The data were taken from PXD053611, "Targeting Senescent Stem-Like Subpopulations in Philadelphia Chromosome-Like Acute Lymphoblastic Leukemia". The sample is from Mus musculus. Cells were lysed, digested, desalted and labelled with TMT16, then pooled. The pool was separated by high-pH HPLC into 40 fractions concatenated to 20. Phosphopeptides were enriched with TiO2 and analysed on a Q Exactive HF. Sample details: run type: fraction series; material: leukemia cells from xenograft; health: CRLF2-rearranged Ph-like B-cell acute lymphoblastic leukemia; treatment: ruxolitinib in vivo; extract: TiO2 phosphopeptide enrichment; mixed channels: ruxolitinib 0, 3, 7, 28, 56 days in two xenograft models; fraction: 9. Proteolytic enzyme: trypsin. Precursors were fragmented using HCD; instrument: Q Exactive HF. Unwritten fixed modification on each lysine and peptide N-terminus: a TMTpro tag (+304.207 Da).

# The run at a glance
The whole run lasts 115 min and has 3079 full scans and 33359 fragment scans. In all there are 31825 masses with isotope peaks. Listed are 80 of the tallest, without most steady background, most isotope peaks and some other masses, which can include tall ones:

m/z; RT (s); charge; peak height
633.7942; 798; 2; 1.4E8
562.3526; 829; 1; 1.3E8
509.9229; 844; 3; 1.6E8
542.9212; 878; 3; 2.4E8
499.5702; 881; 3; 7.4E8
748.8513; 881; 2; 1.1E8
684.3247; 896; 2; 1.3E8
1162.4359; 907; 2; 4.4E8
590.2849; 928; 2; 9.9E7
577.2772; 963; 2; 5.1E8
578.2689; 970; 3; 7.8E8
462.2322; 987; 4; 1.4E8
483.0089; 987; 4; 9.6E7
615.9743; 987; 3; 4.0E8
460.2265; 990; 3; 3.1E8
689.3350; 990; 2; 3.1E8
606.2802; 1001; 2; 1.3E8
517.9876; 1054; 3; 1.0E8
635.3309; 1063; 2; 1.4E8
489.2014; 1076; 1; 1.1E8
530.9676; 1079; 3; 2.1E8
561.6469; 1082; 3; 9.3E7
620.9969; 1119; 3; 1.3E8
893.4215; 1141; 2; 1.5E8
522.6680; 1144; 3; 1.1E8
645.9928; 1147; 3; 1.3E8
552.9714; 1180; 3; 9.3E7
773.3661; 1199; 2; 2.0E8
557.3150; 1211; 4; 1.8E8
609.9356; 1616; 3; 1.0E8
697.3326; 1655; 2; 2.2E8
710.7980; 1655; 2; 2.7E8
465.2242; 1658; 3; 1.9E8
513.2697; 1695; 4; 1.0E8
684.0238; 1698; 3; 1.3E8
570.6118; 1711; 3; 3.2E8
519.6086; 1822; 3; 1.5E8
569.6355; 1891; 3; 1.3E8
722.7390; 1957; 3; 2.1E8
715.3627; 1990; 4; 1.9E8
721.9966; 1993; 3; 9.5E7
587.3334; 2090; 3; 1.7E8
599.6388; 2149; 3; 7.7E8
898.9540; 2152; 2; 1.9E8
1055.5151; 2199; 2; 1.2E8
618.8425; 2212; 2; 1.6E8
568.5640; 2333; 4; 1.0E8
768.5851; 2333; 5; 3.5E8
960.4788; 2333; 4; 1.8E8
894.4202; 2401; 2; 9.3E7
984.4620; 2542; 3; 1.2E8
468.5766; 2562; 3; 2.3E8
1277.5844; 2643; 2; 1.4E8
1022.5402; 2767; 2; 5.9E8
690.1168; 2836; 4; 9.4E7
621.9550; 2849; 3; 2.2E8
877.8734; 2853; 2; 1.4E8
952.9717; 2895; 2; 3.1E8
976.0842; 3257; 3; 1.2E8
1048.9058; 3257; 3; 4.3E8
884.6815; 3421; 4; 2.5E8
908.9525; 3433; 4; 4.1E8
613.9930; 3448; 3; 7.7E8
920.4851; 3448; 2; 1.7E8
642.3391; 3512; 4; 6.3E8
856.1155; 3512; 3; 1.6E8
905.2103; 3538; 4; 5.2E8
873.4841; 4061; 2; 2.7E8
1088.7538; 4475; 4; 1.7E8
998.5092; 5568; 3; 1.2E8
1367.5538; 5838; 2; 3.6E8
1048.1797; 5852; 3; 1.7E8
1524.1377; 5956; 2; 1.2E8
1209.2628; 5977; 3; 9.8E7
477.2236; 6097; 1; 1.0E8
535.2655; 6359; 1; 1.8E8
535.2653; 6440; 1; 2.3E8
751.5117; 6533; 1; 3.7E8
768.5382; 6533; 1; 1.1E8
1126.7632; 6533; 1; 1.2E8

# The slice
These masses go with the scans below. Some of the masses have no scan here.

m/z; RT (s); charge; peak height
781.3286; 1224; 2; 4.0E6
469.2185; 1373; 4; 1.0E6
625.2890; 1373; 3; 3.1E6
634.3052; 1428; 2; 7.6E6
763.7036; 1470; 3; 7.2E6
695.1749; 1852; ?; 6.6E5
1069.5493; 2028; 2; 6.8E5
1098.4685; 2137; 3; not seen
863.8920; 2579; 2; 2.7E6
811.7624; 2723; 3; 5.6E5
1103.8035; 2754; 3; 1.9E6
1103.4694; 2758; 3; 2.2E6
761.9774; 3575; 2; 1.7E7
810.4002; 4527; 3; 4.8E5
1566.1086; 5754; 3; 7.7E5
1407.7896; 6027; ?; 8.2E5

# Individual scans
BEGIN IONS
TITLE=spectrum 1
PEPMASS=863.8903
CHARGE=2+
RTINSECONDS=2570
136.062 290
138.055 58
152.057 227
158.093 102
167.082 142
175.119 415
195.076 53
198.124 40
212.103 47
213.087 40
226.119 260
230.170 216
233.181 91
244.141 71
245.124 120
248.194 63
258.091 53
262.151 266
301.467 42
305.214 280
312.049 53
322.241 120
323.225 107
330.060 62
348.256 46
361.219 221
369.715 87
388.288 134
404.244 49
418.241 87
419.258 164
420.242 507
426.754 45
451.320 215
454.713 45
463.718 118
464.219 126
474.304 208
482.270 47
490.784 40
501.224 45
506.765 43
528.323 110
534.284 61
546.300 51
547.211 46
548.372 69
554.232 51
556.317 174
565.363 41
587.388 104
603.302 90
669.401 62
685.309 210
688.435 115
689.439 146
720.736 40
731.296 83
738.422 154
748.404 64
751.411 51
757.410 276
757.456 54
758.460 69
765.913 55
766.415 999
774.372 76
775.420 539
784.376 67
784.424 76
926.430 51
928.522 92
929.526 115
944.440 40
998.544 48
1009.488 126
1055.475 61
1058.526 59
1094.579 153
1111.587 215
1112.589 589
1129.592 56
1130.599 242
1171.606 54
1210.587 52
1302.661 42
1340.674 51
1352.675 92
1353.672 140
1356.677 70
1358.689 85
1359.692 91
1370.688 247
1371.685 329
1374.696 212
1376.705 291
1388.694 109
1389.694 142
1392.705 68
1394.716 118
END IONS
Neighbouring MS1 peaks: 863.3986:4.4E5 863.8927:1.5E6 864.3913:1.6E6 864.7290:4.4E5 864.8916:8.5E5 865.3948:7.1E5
Top hit: DGGS[+79.9663]GNS[+79.9663]TIIVSR, probability 0.95
Labelled peaks: 420.242 = b1; 175.119 = y1; 305.214 = cleaved tag; 262.151 = y2; 361.219 = y3; 474.304 = y4; 245.124 = y2-NH3; 688.435 = y6; 587.388 = y5; 158.093 = y1-NH3; 928.522 = y9-H3PO4; 603.302 = b4-H3PO4; 774.372 = b6-H3PO4; 244.141 = y2-H2O; 534.284 = b3; 757.456 = y7-H3PO4

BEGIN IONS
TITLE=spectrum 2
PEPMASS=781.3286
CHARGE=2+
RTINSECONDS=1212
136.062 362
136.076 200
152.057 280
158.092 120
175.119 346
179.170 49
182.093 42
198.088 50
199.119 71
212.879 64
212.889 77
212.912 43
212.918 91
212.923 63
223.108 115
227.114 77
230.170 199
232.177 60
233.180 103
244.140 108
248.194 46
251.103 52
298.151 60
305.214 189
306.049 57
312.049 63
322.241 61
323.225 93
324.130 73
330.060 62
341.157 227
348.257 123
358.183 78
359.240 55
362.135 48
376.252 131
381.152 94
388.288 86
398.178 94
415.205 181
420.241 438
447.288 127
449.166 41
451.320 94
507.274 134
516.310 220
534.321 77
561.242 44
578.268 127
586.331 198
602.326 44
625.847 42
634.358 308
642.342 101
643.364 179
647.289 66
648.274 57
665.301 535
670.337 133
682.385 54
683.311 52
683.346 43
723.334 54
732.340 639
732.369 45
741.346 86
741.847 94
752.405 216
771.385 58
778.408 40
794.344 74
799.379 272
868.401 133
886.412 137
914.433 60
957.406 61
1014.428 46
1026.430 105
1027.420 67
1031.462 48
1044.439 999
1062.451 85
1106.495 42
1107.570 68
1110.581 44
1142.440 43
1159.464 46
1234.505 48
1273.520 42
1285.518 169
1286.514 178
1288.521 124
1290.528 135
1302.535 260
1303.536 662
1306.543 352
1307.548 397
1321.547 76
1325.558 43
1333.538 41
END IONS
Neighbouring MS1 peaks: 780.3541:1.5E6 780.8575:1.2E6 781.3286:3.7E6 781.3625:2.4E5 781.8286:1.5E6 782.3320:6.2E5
Top hit: DSYESYGNS[+79.9663]R, probability 0.99
Labelled peaks: 1044.439 = y9-H3PO4; 732.340 = p-H3PO4²⁺; 665.301 = y6-H3PO4; 420.241 = b1; 175.119 = y1; 799.379 = b4; 136.076 = imm. Y; 305.214 = cleaved tag; 415.205 = y4-H3PO4; 886.412 = b5; 507.274 = b2; 670.337 = b3; 868.401 = b5-H2O; 578.268 = y5-H3PO4; 158.092 = y1-NH3; 244.140 = y2-H3PO4; 642.342 = a3; 358.183 = y3-H3PO4; 794.344 = y7-H3PO4; 957.406 = y8-H3PO4; 771.385 = a4; 1031.462 = b6-H2O; 1106.495 = b7

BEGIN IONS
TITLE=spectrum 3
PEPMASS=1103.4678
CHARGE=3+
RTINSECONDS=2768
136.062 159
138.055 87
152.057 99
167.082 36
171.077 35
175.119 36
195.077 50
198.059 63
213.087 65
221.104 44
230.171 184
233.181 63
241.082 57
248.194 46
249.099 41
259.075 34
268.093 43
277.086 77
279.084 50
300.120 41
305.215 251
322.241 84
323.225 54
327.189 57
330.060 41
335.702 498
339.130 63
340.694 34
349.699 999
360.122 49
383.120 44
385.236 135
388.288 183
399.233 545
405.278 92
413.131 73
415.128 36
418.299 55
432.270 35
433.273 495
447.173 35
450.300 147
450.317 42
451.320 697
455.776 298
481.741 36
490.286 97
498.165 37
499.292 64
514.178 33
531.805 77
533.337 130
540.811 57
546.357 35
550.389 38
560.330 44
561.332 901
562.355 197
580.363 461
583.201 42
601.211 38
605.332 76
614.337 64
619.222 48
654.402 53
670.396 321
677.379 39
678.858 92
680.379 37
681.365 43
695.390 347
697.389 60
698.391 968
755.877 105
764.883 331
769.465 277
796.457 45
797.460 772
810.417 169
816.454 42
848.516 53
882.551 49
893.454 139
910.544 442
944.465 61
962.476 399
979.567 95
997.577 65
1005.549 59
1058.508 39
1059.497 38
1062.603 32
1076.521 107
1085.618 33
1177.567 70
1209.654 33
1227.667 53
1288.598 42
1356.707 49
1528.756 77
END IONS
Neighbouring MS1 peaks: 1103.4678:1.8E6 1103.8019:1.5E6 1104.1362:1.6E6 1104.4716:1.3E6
Top hit: QQHVISTEEGDM[+15.9949]METNS[+79.9663]T[+79.9663]DDEK, probability 0.65; alternatively QQHVISTEEGDM[+15.9949]MET[+79.9663]NST[+79.9663]DDEK, probability 0.30
Localization is not certain.
Labelled peaks (top candidate): 349.699 = b3²⁺; 698.391 = b3; 561.332 = b2; 797.460 = b4; 451.320 = y1; 399.233 = b4²⁺; 433.273 = b1; 580.363 = y2; 910.544 = b5; 695.390 = y3; 764.883 = b11²⁺; 670.396 = a3; 455.776 = b5²⁺; 769.465 = a4; 305.215 = cleaved tag; 562.355 = y2-H2O; 810.417 = y4; 893.454 = y5-H3PO4; 533.337 = a2; 755.877 = b11-H2O²⁺; 490.286 = b6-H2O²⁺; 979.567 = b6-H2O; 405.278 = a1; 678.858 = b9²⁺; 1528.756 = b11; 605.332 = b8-H2O²⁺; 997.577 = b6; 499.292 = b6²⁺; 614.337 = b8²⁺; 540.811 = b7-H2O²⁺; 1227.667 = b8; 279.084 = internal M[+15.9949]M; 1356.707 = b9; 882.551 = a5; 681.365 = b3-NH3; 677.379 = y3-H2O; 680.379 = b3-H2O; 447.173 = internal STEE; 340.694 = b3-H2O²⁺; 1209.654 = b8-H2O

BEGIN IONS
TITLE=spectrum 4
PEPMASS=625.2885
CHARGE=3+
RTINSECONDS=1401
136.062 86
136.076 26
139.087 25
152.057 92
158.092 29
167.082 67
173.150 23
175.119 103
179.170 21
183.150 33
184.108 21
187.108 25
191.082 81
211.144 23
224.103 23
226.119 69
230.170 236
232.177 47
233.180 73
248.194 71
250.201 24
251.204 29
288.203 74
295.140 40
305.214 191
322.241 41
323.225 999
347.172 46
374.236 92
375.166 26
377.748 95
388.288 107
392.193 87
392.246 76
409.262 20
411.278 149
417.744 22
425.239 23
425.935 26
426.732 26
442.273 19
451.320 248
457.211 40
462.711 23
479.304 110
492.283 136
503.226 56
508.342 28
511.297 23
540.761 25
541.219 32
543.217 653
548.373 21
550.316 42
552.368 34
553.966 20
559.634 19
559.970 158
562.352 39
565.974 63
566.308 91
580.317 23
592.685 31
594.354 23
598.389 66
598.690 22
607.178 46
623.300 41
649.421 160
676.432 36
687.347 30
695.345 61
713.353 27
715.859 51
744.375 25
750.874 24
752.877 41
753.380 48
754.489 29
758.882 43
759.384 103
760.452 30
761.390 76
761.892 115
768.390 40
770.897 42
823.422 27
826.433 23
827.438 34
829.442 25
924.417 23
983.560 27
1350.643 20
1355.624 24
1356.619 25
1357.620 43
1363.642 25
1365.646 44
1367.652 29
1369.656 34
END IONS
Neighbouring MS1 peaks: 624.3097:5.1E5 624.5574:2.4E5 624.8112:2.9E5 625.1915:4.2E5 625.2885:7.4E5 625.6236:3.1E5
Top hit: S[+79.9663]HS[+79.9663]DNDRFK, probability 0.90
Labelled peaks: 451.320 = y1; 305.214 = cleaved tag; 492.283 = y5²⁺; 377.748 = y3²⁺; 598.389 = y2; 754.489 = y3; 983.560 = y5; 511.297 = b2-H3PO4

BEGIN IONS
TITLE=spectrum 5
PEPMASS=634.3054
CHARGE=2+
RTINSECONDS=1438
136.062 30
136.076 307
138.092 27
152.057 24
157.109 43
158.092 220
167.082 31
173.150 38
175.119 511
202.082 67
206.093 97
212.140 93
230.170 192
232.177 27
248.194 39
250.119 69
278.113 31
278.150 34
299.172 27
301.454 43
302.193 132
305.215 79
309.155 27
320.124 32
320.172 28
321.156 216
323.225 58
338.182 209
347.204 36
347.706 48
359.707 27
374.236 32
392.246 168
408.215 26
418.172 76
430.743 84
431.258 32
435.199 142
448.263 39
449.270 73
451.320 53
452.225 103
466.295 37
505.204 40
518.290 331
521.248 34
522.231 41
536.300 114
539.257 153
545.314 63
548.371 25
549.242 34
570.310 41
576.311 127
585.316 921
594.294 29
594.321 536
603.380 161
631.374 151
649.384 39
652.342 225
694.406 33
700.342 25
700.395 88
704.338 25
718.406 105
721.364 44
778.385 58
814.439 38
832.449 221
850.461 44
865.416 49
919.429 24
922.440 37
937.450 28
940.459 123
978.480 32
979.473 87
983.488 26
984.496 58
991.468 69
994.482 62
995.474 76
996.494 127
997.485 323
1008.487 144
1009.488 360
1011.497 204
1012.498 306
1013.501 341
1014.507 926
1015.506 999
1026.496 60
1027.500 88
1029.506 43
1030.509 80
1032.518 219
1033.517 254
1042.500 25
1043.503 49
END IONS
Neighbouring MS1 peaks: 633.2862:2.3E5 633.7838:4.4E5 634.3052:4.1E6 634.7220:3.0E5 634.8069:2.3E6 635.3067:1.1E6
Top hit: SGS[+79.9663]ISNYR, probability 0.98
Labelled peaks: 585.316 = p-H3PO4²⁺; 175.119 = y1; 518.290 = b3-H3PO4; 136.076 = imm. Y; 652.342 = y5; 832.449 = b6-H3PO4; 158.092 = y1-NH3; 321.156 = y2-NH3; 338.182 = y2; 392.246 = b1; 539.257 = y4; 631.374 = b4-H3PO4; 435.199 = y3-NH3; 718.406 = b5-H3PO4; 452.225 = y3; 305.215 = cleaved tag; 449.270 = b2; 778.385 = y7-H3PO4; 721.364 = y6-H3PO4; 157.109 = y1-H2O; 522.231 = y4-NH3; 521.248 = y4-H2O; 431.258 = b2-H2O; 320.172 = y2-H2O

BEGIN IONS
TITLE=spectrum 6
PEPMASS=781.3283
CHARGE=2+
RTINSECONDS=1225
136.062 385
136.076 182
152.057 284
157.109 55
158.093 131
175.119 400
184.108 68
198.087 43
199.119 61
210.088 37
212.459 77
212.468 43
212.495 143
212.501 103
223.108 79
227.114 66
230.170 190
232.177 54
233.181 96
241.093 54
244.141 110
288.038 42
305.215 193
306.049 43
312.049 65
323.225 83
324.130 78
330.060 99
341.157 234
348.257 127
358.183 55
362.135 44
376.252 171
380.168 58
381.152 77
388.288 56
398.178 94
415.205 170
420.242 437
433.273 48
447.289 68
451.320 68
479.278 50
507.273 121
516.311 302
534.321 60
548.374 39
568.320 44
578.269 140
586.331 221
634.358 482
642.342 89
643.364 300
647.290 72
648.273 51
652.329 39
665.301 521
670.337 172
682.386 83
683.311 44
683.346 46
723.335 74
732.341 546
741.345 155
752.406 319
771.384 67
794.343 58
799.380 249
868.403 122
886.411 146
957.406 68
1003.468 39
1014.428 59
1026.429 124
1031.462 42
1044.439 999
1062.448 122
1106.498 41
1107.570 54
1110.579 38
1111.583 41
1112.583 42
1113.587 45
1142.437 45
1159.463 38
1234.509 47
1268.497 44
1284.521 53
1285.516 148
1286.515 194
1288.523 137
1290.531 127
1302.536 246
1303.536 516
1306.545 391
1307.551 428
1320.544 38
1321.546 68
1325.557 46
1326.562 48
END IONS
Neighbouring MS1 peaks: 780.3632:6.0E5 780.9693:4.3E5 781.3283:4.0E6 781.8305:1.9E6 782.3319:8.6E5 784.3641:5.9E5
Same precursor as scan 2 and at about the same time. The peaks in common include that scan's b1, b2, b3, b4, b5, b7 and y1.
Top hit: DSYESYGNS[+79.9663]R, probability 0.99
Labelled peaks: 1044.439 = y9-H3PO4; 732.341 = p-H3PO4²⁺; 665.301 = y6-H3PO4; 420.242 = b1; 175.119 = y1; 799.380 = b4; 305.215 = cleaved tag; 136.076 = imm. Y; 670.337 = b3; 415.205 = y4-H3PO4; 886.411 = b5; 578.269 = y5-H3PO4; 158.093 = y1-NH3; 868.403 = b5-H2O; 507.273 = b2; 244.141 = y2-H3PO4; 642.342 = a3; 957.406 = y8-H3PO4; 771.384 = a4; 794.343 = y7-H3PO4; 358.183 = y3-H3PO4; 157.109 = y1-H2O; 479.278 = a2; 1031.462 = b6-H2O; 1106.498 = b7; 652.329 = b3-H2O

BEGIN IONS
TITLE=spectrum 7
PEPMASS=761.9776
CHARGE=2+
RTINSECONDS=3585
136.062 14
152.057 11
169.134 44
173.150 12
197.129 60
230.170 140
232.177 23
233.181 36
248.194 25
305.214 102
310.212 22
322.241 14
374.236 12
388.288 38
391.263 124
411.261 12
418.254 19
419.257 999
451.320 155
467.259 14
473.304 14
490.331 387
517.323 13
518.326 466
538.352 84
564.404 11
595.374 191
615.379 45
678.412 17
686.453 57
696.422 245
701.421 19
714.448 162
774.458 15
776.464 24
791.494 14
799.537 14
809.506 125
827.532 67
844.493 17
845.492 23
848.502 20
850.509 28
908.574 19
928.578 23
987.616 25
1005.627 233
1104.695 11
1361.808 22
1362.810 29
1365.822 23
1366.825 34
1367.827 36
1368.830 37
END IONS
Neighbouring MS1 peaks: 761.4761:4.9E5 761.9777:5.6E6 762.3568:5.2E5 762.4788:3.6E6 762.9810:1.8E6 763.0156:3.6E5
Top hit: NVPVITGSK, probability 0.99
Labelled peaks: 419.257 = b1; 518.326 = b2; 490.331 = a2; 696.422 = y4; 1005.627 = y7; 595.374 = y3; 714.448 = b4; 451.320 = y1; 809.506 = y5; 391.263 = a1; 305.214 = cleaved tag; 538.352 = y2; 827.532 = b5; 197.129 = internal VP; 686.453 = a4; 615.379 = b3; 169.134 = internal VP-CO; 987.616 = y7-H2O; 928.578 = b6; 310.212 = internal PVI; 908.574 = y6; 678.412 = y4-H2O; 799.537 = a5; 791.494 = y5-H2O; 411.261 = internal PVIT; 1104.695 = y8

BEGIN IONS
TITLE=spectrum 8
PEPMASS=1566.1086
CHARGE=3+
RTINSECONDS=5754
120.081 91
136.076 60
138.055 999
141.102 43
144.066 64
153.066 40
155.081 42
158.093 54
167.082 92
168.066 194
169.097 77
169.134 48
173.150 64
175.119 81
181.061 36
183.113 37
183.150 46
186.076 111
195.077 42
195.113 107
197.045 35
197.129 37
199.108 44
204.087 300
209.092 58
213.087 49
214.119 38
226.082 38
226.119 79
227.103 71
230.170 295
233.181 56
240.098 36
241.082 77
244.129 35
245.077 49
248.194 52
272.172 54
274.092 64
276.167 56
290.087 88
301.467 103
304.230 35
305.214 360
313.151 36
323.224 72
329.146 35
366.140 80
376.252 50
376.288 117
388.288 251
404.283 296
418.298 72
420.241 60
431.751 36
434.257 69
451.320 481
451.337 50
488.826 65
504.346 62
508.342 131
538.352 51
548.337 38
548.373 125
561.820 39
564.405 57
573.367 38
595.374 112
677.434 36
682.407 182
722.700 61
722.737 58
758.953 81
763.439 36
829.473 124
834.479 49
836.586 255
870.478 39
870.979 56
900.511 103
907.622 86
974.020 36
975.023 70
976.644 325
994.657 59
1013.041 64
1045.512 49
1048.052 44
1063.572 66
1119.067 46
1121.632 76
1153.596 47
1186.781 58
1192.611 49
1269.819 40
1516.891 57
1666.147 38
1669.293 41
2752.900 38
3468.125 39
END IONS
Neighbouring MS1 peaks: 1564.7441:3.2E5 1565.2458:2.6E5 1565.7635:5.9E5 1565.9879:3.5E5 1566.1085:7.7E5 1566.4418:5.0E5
Top hit: VKAS[+79.9663]PITNDGEDEFVPS[+79.9663]DGLDKDEYAFSSGK with an M+2 precursor, probability 0.95
Labelled peaks: 451.320 = y1; 305.214 = cleaved tag; 976.644 = b4-H3PO4; 404.283 = b1; 836.586 = b2; 682.407 = y4; 508.342 = y2; 829.473 = y5; 376.288 = a1; 595.374 = y3; 900.511 = y6; 120.081 = imm. F; 907.622 = b3; 758.953 = b9-H3PO4²⁺; 1063.572 = y7; 488.826 = b4-H3PO4²⁺; 1013.041 = y13²⁺; 136.076 = imm. Y; 1186.781 = b6-H3PO4; 1516.891 = b9-H3PO4; 870.979 = y10²⁺ 13C; 1192.611 = y8; 1153.596 = y16-H3PO4²⁺; 870.478 = y10²⁺; 974.020 = b13-H3PO4²⁺

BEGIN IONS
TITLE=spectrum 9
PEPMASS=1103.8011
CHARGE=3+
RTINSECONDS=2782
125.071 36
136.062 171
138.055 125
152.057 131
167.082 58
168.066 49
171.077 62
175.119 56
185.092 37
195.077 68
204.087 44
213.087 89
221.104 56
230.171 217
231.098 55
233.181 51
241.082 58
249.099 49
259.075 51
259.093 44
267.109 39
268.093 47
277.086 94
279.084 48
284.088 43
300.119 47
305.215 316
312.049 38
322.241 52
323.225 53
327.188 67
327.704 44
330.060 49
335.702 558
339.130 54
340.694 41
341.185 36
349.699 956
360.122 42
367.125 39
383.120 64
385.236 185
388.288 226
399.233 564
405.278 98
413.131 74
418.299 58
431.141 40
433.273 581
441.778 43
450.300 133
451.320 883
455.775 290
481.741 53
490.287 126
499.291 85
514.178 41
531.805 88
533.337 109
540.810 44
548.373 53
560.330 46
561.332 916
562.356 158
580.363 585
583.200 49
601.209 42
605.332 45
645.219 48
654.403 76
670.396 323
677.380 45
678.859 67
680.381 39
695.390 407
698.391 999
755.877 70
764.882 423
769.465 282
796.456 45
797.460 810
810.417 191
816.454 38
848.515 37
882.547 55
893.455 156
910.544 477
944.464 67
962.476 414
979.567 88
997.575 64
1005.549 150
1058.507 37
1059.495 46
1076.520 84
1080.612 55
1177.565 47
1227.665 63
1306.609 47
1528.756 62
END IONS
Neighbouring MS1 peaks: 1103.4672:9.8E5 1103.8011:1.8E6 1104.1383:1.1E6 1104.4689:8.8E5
Top hit: QQHVISTEEGDMM[+15.9949]ETNS[+79.9663]T[+79.9663]DDEK with an M+1 precursor, probability 0.65; alternatively QQHVISTEEGDMM[+15.9949]ET[+79.9663]NST[+79.9663]DDEK with an M+1 precursor, probability 0.25
Localization is not certain.
Labelled peaks (top candidate): 698.391 = b3; 349.699 = b3²⁺; 561.332 = b2; 451.320 = y1; 797.460 = b4; 580.363 = y2; 433.273 = b1; 399.233 = b4²⁺; 910.544 = b5; 764.882 = b11²⁺; 695.390 = y3; 670.396 = a3; 305.215 = cleaved tag; 455.775 = b5²⁺; 769.465 = a4; 810.417 = y4; 562.356 = y2-H2O; 893.455 = y5-H3PO4; 490.287 = b6-H2O²⁺; 533.337 = a2; 405.278 = a1; 277.086 = internal M[+15.9949]E; 213.087 = internal TE-H2O; 979.567 = b6-H2O; 499.291 = b6²⁺; 755.877 = b11-H2O²⁺; 678.859 = b9²⁺; 997.575 = b6; 1227.665 = b8; 1528.756 = b11; 241.082 = internal EE-H2O; 231.098 = internal TE; 882.547 = a5; 1080.612 = b7-H2O; 259.075 = internal M[+15.9949]E-H2O; 279.084 = internal MM[+15.9949]; 677.380 = y3-H2O; 605.332 = b8-H2O²⁺; 259.093 = internal EE; 540.810 = b7-H2O²⁺; 340.694 = b3-H2O²⁺; 431.141 = internal EEGD; 680.381 = b3-H2O; 341.185 = b3-NH3²⁺

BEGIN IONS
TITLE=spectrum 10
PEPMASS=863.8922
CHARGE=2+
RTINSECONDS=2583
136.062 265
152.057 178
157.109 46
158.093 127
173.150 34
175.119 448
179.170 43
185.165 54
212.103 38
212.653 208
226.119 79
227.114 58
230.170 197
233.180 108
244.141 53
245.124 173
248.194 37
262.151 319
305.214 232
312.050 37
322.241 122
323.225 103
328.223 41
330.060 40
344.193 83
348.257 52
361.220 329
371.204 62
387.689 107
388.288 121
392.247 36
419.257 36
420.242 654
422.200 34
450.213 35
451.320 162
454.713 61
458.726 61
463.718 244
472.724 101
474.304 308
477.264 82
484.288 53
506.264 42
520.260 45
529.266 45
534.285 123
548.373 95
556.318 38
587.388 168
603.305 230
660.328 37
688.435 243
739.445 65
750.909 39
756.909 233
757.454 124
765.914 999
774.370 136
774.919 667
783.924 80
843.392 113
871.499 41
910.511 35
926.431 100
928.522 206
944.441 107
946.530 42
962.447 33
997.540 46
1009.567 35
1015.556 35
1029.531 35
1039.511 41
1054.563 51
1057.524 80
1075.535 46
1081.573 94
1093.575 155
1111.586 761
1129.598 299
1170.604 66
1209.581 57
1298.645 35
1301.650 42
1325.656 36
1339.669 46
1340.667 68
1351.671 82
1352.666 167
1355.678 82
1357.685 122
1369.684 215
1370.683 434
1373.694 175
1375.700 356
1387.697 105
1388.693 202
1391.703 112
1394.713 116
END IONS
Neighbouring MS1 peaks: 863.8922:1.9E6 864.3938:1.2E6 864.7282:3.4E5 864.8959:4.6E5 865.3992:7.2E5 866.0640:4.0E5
Same precursor as scan 1 and at about the same time. Shared peaks include scan 1's b1, b3, y1, y2, y3, y4, y5 and y6.
Top hit: DGGS[+79.9663]GNS[+79.9663]TIIVSR, probability 0.95
Labelled peaks: 420.242 = b1; 175.119 = y1; 361.220 = y3; 262.151 = y2; 474.304 = y4; 688.435 = y6; 305.214 = cleaved tag; 603.305 = b4-H3PO4; 928.522 = y9-H3PO4; 245.124 = y2-NH3; 587.388 = y5; 774.370 = b6-H3PO4; 158.093 = y1-NH3; 757.454 = y7-H3PO4; 534.285 = b3; 344.193 = y3-NH3; 477.264 = b2; 244.141 = y2-H2O; 157.109 = y1-H2O; 871.499 = y8-H3PO4; 328.223 = internal TII; 660.328 = b5-H3PO4; 392.247 = a1

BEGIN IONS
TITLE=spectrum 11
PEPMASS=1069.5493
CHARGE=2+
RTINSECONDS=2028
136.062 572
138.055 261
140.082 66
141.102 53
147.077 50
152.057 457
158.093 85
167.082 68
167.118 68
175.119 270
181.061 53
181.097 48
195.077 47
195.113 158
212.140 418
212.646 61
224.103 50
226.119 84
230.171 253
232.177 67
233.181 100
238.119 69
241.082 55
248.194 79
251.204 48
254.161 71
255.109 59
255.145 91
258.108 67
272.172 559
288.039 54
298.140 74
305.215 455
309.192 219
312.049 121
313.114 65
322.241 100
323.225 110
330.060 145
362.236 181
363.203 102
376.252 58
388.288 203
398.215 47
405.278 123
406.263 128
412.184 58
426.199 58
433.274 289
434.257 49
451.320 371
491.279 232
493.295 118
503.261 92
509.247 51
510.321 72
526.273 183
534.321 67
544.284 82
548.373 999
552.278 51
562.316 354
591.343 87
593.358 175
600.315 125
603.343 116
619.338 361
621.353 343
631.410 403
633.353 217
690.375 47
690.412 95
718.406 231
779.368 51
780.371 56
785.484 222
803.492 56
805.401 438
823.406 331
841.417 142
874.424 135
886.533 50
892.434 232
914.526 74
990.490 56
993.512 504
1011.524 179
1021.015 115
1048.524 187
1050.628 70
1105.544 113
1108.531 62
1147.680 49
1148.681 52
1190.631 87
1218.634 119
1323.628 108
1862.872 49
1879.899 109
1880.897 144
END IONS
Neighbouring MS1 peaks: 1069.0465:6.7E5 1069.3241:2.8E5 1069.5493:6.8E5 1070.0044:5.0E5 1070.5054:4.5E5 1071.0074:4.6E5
Top hit: QEAGDSPPPAPGT[+79.9663]PK with an M+1 precursor, probability 0.98
Labelled peaks: 548.373 = y2; 305.215 = cleaved tag; 805.401 = b5; 631.410 = y3-H3PO4; 451.320 = y1; 562.316 = b2; 433.274 = b1; 892.434 = b6; 785.484 = y5-H3PO4; 633.353 = b3; 874.424 = b6-H2O; 405.278 = a1; 363.203 = internal PPPA; 226.119 = internal APG; 1050.628 = y8-H3PO4; 534.321 = a2; 258.108 = internal EAG; 1148.681 = y9-H3PO4 13C; 1147.680 = y9-H3PO4; 690.375 = b4

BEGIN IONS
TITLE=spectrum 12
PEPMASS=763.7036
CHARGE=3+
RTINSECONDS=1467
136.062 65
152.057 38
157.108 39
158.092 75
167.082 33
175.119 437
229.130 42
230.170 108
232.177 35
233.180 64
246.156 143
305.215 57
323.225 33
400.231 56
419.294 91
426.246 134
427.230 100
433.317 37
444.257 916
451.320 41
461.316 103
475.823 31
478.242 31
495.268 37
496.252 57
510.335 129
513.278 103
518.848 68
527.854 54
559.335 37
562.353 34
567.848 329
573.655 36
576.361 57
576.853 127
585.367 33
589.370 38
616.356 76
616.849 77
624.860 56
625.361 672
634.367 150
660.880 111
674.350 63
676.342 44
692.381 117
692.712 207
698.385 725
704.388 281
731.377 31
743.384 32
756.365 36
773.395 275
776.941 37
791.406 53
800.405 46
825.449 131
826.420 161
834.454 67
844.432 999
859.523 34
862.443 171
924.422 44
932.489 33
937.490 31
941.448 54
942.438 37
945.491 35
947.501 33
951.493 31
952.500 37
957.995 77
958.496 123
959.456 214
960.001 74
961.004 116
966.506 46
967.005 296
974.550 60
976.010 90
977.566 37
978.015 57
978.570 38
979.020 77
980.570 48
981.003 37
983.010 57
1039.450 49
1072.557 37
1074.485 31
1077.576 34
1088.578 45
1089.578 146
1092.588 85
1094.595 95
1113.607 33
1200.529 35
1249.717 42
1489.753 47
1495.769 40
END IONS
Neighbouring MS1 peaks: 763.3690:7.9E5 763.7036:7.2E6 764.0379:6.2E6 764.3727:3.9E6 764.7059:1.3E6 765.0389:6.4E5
Top hit: RKGS[+79.9663]DDAPYS[+79.9663]PTAR, probability 0.99
Labelled peaks: 844.432 = y8-H3PO4; 444.257 = y4; 625.361 = b6-H3PO4²⁺; 175.119 = y1; 567.848 = b5-H3PO4²⁺; 773.395 = y7-H3PO4; 959.456 = y9-H3PO4; 246.156 = y2; 426.246 = y4-H2O; 510.335 = b4-H3PO4²⁺; 660.880 = b7-H3PO4²⁺; 513.278 = y5-H3PO4; 461.316 = b1; 427.230 = y4-NH3; 158.092 = y1-NH3; 674.350 = b6²⁺; 305.215 = cleaved tag; 676.342 = y6-H3PO4; 1249.717 = b6-H3PO4; 229.130 = y2-NH3; 157.108 = y1-H2O; 433.317 = a1; 1074.485 = y10-H3PO4; 475.823 = b3²⁺

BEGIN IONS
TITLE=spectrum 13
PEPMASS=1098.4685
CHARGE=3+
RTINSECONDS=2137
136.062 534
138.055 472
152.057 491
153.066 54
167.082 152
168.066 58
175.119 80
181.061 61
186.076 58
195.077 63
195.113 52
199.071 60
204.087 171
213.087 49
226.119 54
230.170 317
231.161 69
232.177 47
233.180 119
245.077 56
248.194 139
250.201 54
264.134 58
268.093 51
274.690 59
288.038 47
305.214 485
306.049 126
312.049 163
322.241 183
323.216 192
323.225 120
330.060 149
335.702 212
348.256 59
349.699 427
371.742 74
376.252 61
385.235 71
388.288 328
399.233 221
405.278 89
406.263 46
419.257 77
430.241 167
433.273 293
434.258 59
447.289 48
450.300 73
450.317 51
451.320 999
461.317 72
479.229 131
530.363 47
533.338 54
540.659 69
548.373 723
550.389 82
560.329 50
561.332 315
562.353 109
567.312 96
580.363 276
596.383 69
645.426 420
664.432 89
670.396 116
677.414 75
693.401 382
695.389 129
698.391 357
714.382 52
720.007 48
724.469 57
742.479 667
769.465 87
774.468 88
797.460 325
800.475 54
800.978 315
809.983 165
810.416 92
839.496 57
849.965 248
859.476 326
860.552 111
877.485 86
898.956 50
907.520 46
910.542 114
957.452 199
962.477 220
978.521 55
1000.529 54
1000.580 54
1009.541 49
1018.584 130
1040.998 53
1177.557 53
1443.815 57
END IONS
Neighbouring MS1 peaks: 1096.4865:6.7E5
Top hit: QQHVIS[+79.9663]T[+79.9663]EEGDMMETNSTDDEK with an M+1 precursor, probability 0.25; alternatively QQHVISTEEGDMMETNS[+79.9663]T[+79.9663]DDEK with an M+1 precursor, probability 0.20; alternatively QQHVISTEEGDMMET[+79.9663]NS[+79.9663]TDDEK with an M+1 precursor, probability 0.10; alternatively QQHVISTEEGDMMET[+79.9663]NST[+79.9663]DDEK with an M+1 precursor, probability 0.10
Localization is not certain.
Labelled peaks (top candidate): 451.320 = y1; 305.214 = cleaved tag; 349.699 = b3²⁺; 698.391 = b3; 797.460 = b4; 561.332 = b2; 433.273 = b1; 580.363 = y2; 399.233 = b4²⁺; 695.389 = y3; 670.396 = a3; 910.542 = b5; 562.353 = y2-H2O; 810.416 = y4; 405.278 = a1; 769.465 = a4; 533.338 = a2

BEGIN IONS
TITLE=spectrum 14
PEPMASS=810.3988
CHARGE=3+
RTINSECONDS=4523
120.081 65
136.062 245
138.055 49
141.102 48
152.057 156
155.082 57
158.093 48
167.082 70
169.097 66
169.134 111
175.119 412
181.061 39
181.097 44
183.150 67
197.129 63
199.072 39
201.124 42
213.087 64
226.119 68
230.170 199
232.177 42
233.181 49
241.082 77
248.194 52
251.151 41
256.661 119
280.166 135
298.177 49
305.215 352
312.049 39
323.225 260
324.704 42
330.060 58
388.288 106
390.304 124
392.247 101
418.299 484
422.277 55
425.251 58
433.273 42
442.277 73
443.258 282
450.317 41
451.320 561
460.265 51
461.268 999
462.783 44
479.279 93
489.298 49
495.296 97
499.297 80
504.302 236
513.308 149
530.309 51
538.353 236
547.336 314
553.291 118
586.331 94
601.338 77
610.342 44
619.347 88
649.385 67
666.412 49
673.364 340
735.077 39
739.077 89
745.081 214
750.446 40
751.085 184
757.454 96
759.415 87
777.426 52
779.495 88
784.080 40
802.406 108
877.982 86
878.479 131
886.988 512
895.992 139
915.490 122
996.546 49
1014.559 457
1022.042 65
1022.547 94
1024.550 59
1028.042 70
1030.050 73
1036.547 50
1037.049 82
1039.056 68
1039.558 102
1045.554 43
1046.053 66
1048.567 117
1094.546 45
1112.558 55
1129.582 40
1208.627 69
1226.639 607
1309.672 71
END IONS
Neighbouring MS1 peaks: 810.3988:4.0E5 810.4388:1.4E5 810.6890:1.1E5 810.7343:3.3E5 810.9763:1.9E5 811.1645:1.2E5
Top hit: SS[+79.9663]PPLRT[+79.9663]PDVLESSGPAVR, probability 0.98
Labelled peaks: 461.268 = b2-H3PO4; 1226.639 = y12; 886.988 = y17-H3PO4²⁺; 1014.559 = y10; 175.119 = y1; 305.215 = cleaved tag; 673.364 = y7; 915.490 = y9; 553.291 = b7-H3PO4²⁺; 802.406 = y8; 392.247 = b1; 586.331 = y6; 499.297 = y5; 442.277 = y4; 1309.672 = y13-H3PO4; 1208.627 = y12-H2O; 226.119 = internal GPA; 425.251 = y4-NH3; 1112.558 = y11-NH3; 996.546 = y10-H2O; 158.093 = y1-NH3; 462.783 = b6-H3PO4²⁺; 1129.582 = y11

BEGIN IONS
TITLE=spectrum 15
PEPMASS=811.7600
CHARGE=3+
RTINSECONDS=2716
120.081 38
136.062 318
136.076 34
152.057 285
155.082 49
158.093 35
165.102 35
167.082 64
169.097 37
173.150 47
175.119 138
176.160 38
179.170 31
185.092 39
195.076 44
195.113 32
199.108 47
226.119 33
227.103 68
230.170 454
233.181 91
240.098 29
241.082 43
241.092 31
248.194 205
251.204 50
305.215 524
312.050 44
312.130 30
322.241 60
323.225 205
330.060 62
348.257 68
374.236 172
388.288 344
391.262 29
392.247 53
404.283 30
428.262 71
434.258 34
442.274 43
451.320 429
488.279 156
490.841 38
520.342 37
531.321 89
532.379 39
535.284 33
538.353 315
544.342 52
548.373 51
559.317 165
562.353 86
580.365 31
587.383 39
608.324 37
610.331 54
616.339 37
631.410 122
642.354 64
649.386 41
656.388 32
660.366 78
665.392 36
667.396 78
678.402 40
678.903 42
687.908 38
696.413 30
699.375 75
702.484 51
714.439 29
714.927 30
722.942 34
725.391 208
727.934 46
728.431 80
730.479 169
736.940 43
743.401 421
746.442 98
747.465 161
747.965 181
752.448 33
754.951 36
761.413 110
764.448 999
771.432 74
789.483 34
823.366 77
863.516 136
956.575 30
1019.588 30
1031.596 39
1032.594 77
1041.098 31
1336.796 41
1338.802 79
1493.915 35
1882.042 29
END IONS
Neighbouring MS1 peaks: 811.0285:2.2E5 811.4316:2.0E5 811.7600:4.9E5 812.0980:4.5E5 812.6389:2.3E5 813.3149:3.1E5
Top hit: S[+79.9663]NATT[+79.9663]PTKVPESK with an M+1 precursor, probability 0.90; alternatively SNAT[+79.9663]T[+79.9663]PTKVPESK with an M+1 precursor, probability 0.05
Localization is not certain.
Labelled peaks (top candidate): 764.448 = y4; 305.215 = cleaved tag; 451.320 = y1; 538.353 = y2; 747.965 = y8²⁺ 13C; 730.479 = internal PTKV; 559.317 = b3-H3PO4; 747.465 = y8²⁺; 488.279 = b2-H3PO4; 863.516 = y5; 631.410 = internal PTK; 746.442 = y4-H2O; 667.396 = y3; 660.366 = b4-H3PO4; 649.386 = y3-H2O; 520.342 = y2-H2O; 1493.915 = y8; 956.575 = internal PTKVPE

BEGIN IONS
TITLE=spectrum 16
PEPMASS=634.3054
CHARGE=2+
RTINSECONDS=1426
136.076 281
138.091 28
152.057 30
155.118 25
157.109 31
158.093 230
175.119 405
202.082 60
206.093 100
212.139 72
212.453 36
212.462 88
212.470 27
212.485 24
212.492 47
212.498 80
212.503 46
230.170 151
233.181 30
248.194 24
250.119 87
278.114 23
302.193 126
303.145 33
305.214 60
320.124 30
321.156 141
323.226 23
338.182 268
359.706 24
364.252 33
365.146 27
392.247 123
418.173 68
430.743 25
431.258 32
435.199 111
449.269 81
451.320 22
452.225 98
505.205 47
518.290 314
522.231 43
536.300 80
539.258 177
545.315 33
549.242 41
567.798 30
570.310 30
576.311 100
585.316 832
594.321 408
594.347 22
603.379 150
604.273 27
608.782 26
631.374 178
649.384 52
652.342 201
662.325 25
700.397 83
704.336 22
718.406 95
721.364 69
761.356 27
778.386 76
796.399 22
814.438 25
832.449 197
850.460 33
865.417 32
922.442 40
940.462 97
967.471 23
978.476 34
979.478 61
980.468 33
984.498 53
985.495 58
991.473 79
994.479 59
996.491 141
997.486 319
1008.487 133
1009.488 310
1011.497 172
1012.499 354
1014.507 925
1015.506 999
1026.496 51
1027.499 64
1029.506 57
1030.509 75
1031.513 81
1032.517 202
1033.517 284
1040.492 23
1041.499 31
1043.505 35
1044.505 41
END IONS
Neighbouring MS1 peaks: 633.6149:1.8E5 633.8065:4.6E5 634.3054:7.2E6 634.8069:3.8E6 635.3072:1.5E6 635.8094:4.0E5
Same precursor as scan 5 and at about the same time. The peaks in common include that scan's b1, b2, y1, y2, y3, y4 and y5.
Top hit: SGS[+79.9663]ISNYR, probability 0.99
Labelled peaks: 585.316 = p-H3PO4²⁺; 175.119 = y1; 518.290 = b3-H3PO4; 136.076 = imm. Y; 338.182 = y2; 158.093 = y1-NH3; 652.342 = y5; 832.449 = b6-H3PO4; 631.374 = b4-H3PO4; 539.258 = y4; 321.156 = y2-NH3; 392.247 = b1; 435.199 = y3-NH3; 452.225 = y3; 718.406 = b5-H3PO4; 449.269 = b2; 778.386 = y7-H3PO4; 721.364 = y6-H3PO4; 305.214 = cleaved tag; 522.231 = y4-NH3; 364.252 = a1; 431.258 = b2-H2O; 157.109 = y1-H2O; 365.146 = internal SNY

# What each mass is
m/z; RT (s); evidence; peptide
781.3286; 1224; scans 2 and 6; DSYESYGNS[+79.9663]R
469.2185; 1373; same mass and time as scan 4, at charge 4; S[+79.9663]HS[+79.9663]DNDRFK
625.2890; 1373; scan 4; S[+79.9663]HS[+79.9663]DNDRFK
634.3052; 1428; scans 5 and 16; SGS[+79.9663]ISNYR
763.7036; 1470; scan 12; RKGS[+79.9663]DDAPYS[+79.9663]PTAR
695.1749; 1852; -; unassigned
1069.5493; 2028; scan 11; QEAGDSPPPAPGT[+79.9663]PK with an M+1 precursor
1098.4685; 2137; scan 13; QQHVIS[+79.9663]T[+79.9663]EEGDMMETNSTDDEK with an M+1 precursor (only a guess)
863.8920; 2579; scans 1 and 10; DGGS[+79.9663]GNS[+79.9663]TIIVSR
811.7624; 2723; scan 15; S[+79.9663]NATT[+79.9663]PTKVPESK with an M+1 precursor (site uncertain)
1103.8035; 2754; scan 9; QQHVISTEEGDMM[+15.9949]ETNS[+79.9663]T[+79.9663]DDEK with an M+1 precursor (site uncertain)
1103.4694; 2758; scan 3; QQHVISTEEGDM[+15.9949]METNS[+79.9663]T[+79.9663]DDEK (site uncertain)
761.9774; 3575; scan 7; NVPVITGSK
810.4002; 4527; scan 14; SS[+79.9663]PPLRT[+79.9663]PDVLESSGPAVR
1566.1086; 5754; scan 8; VKAS[+79.9663]PITNDGEDEFVPS[+79.9663]DGLDKDEYAFSSGK with an M+2 precursor
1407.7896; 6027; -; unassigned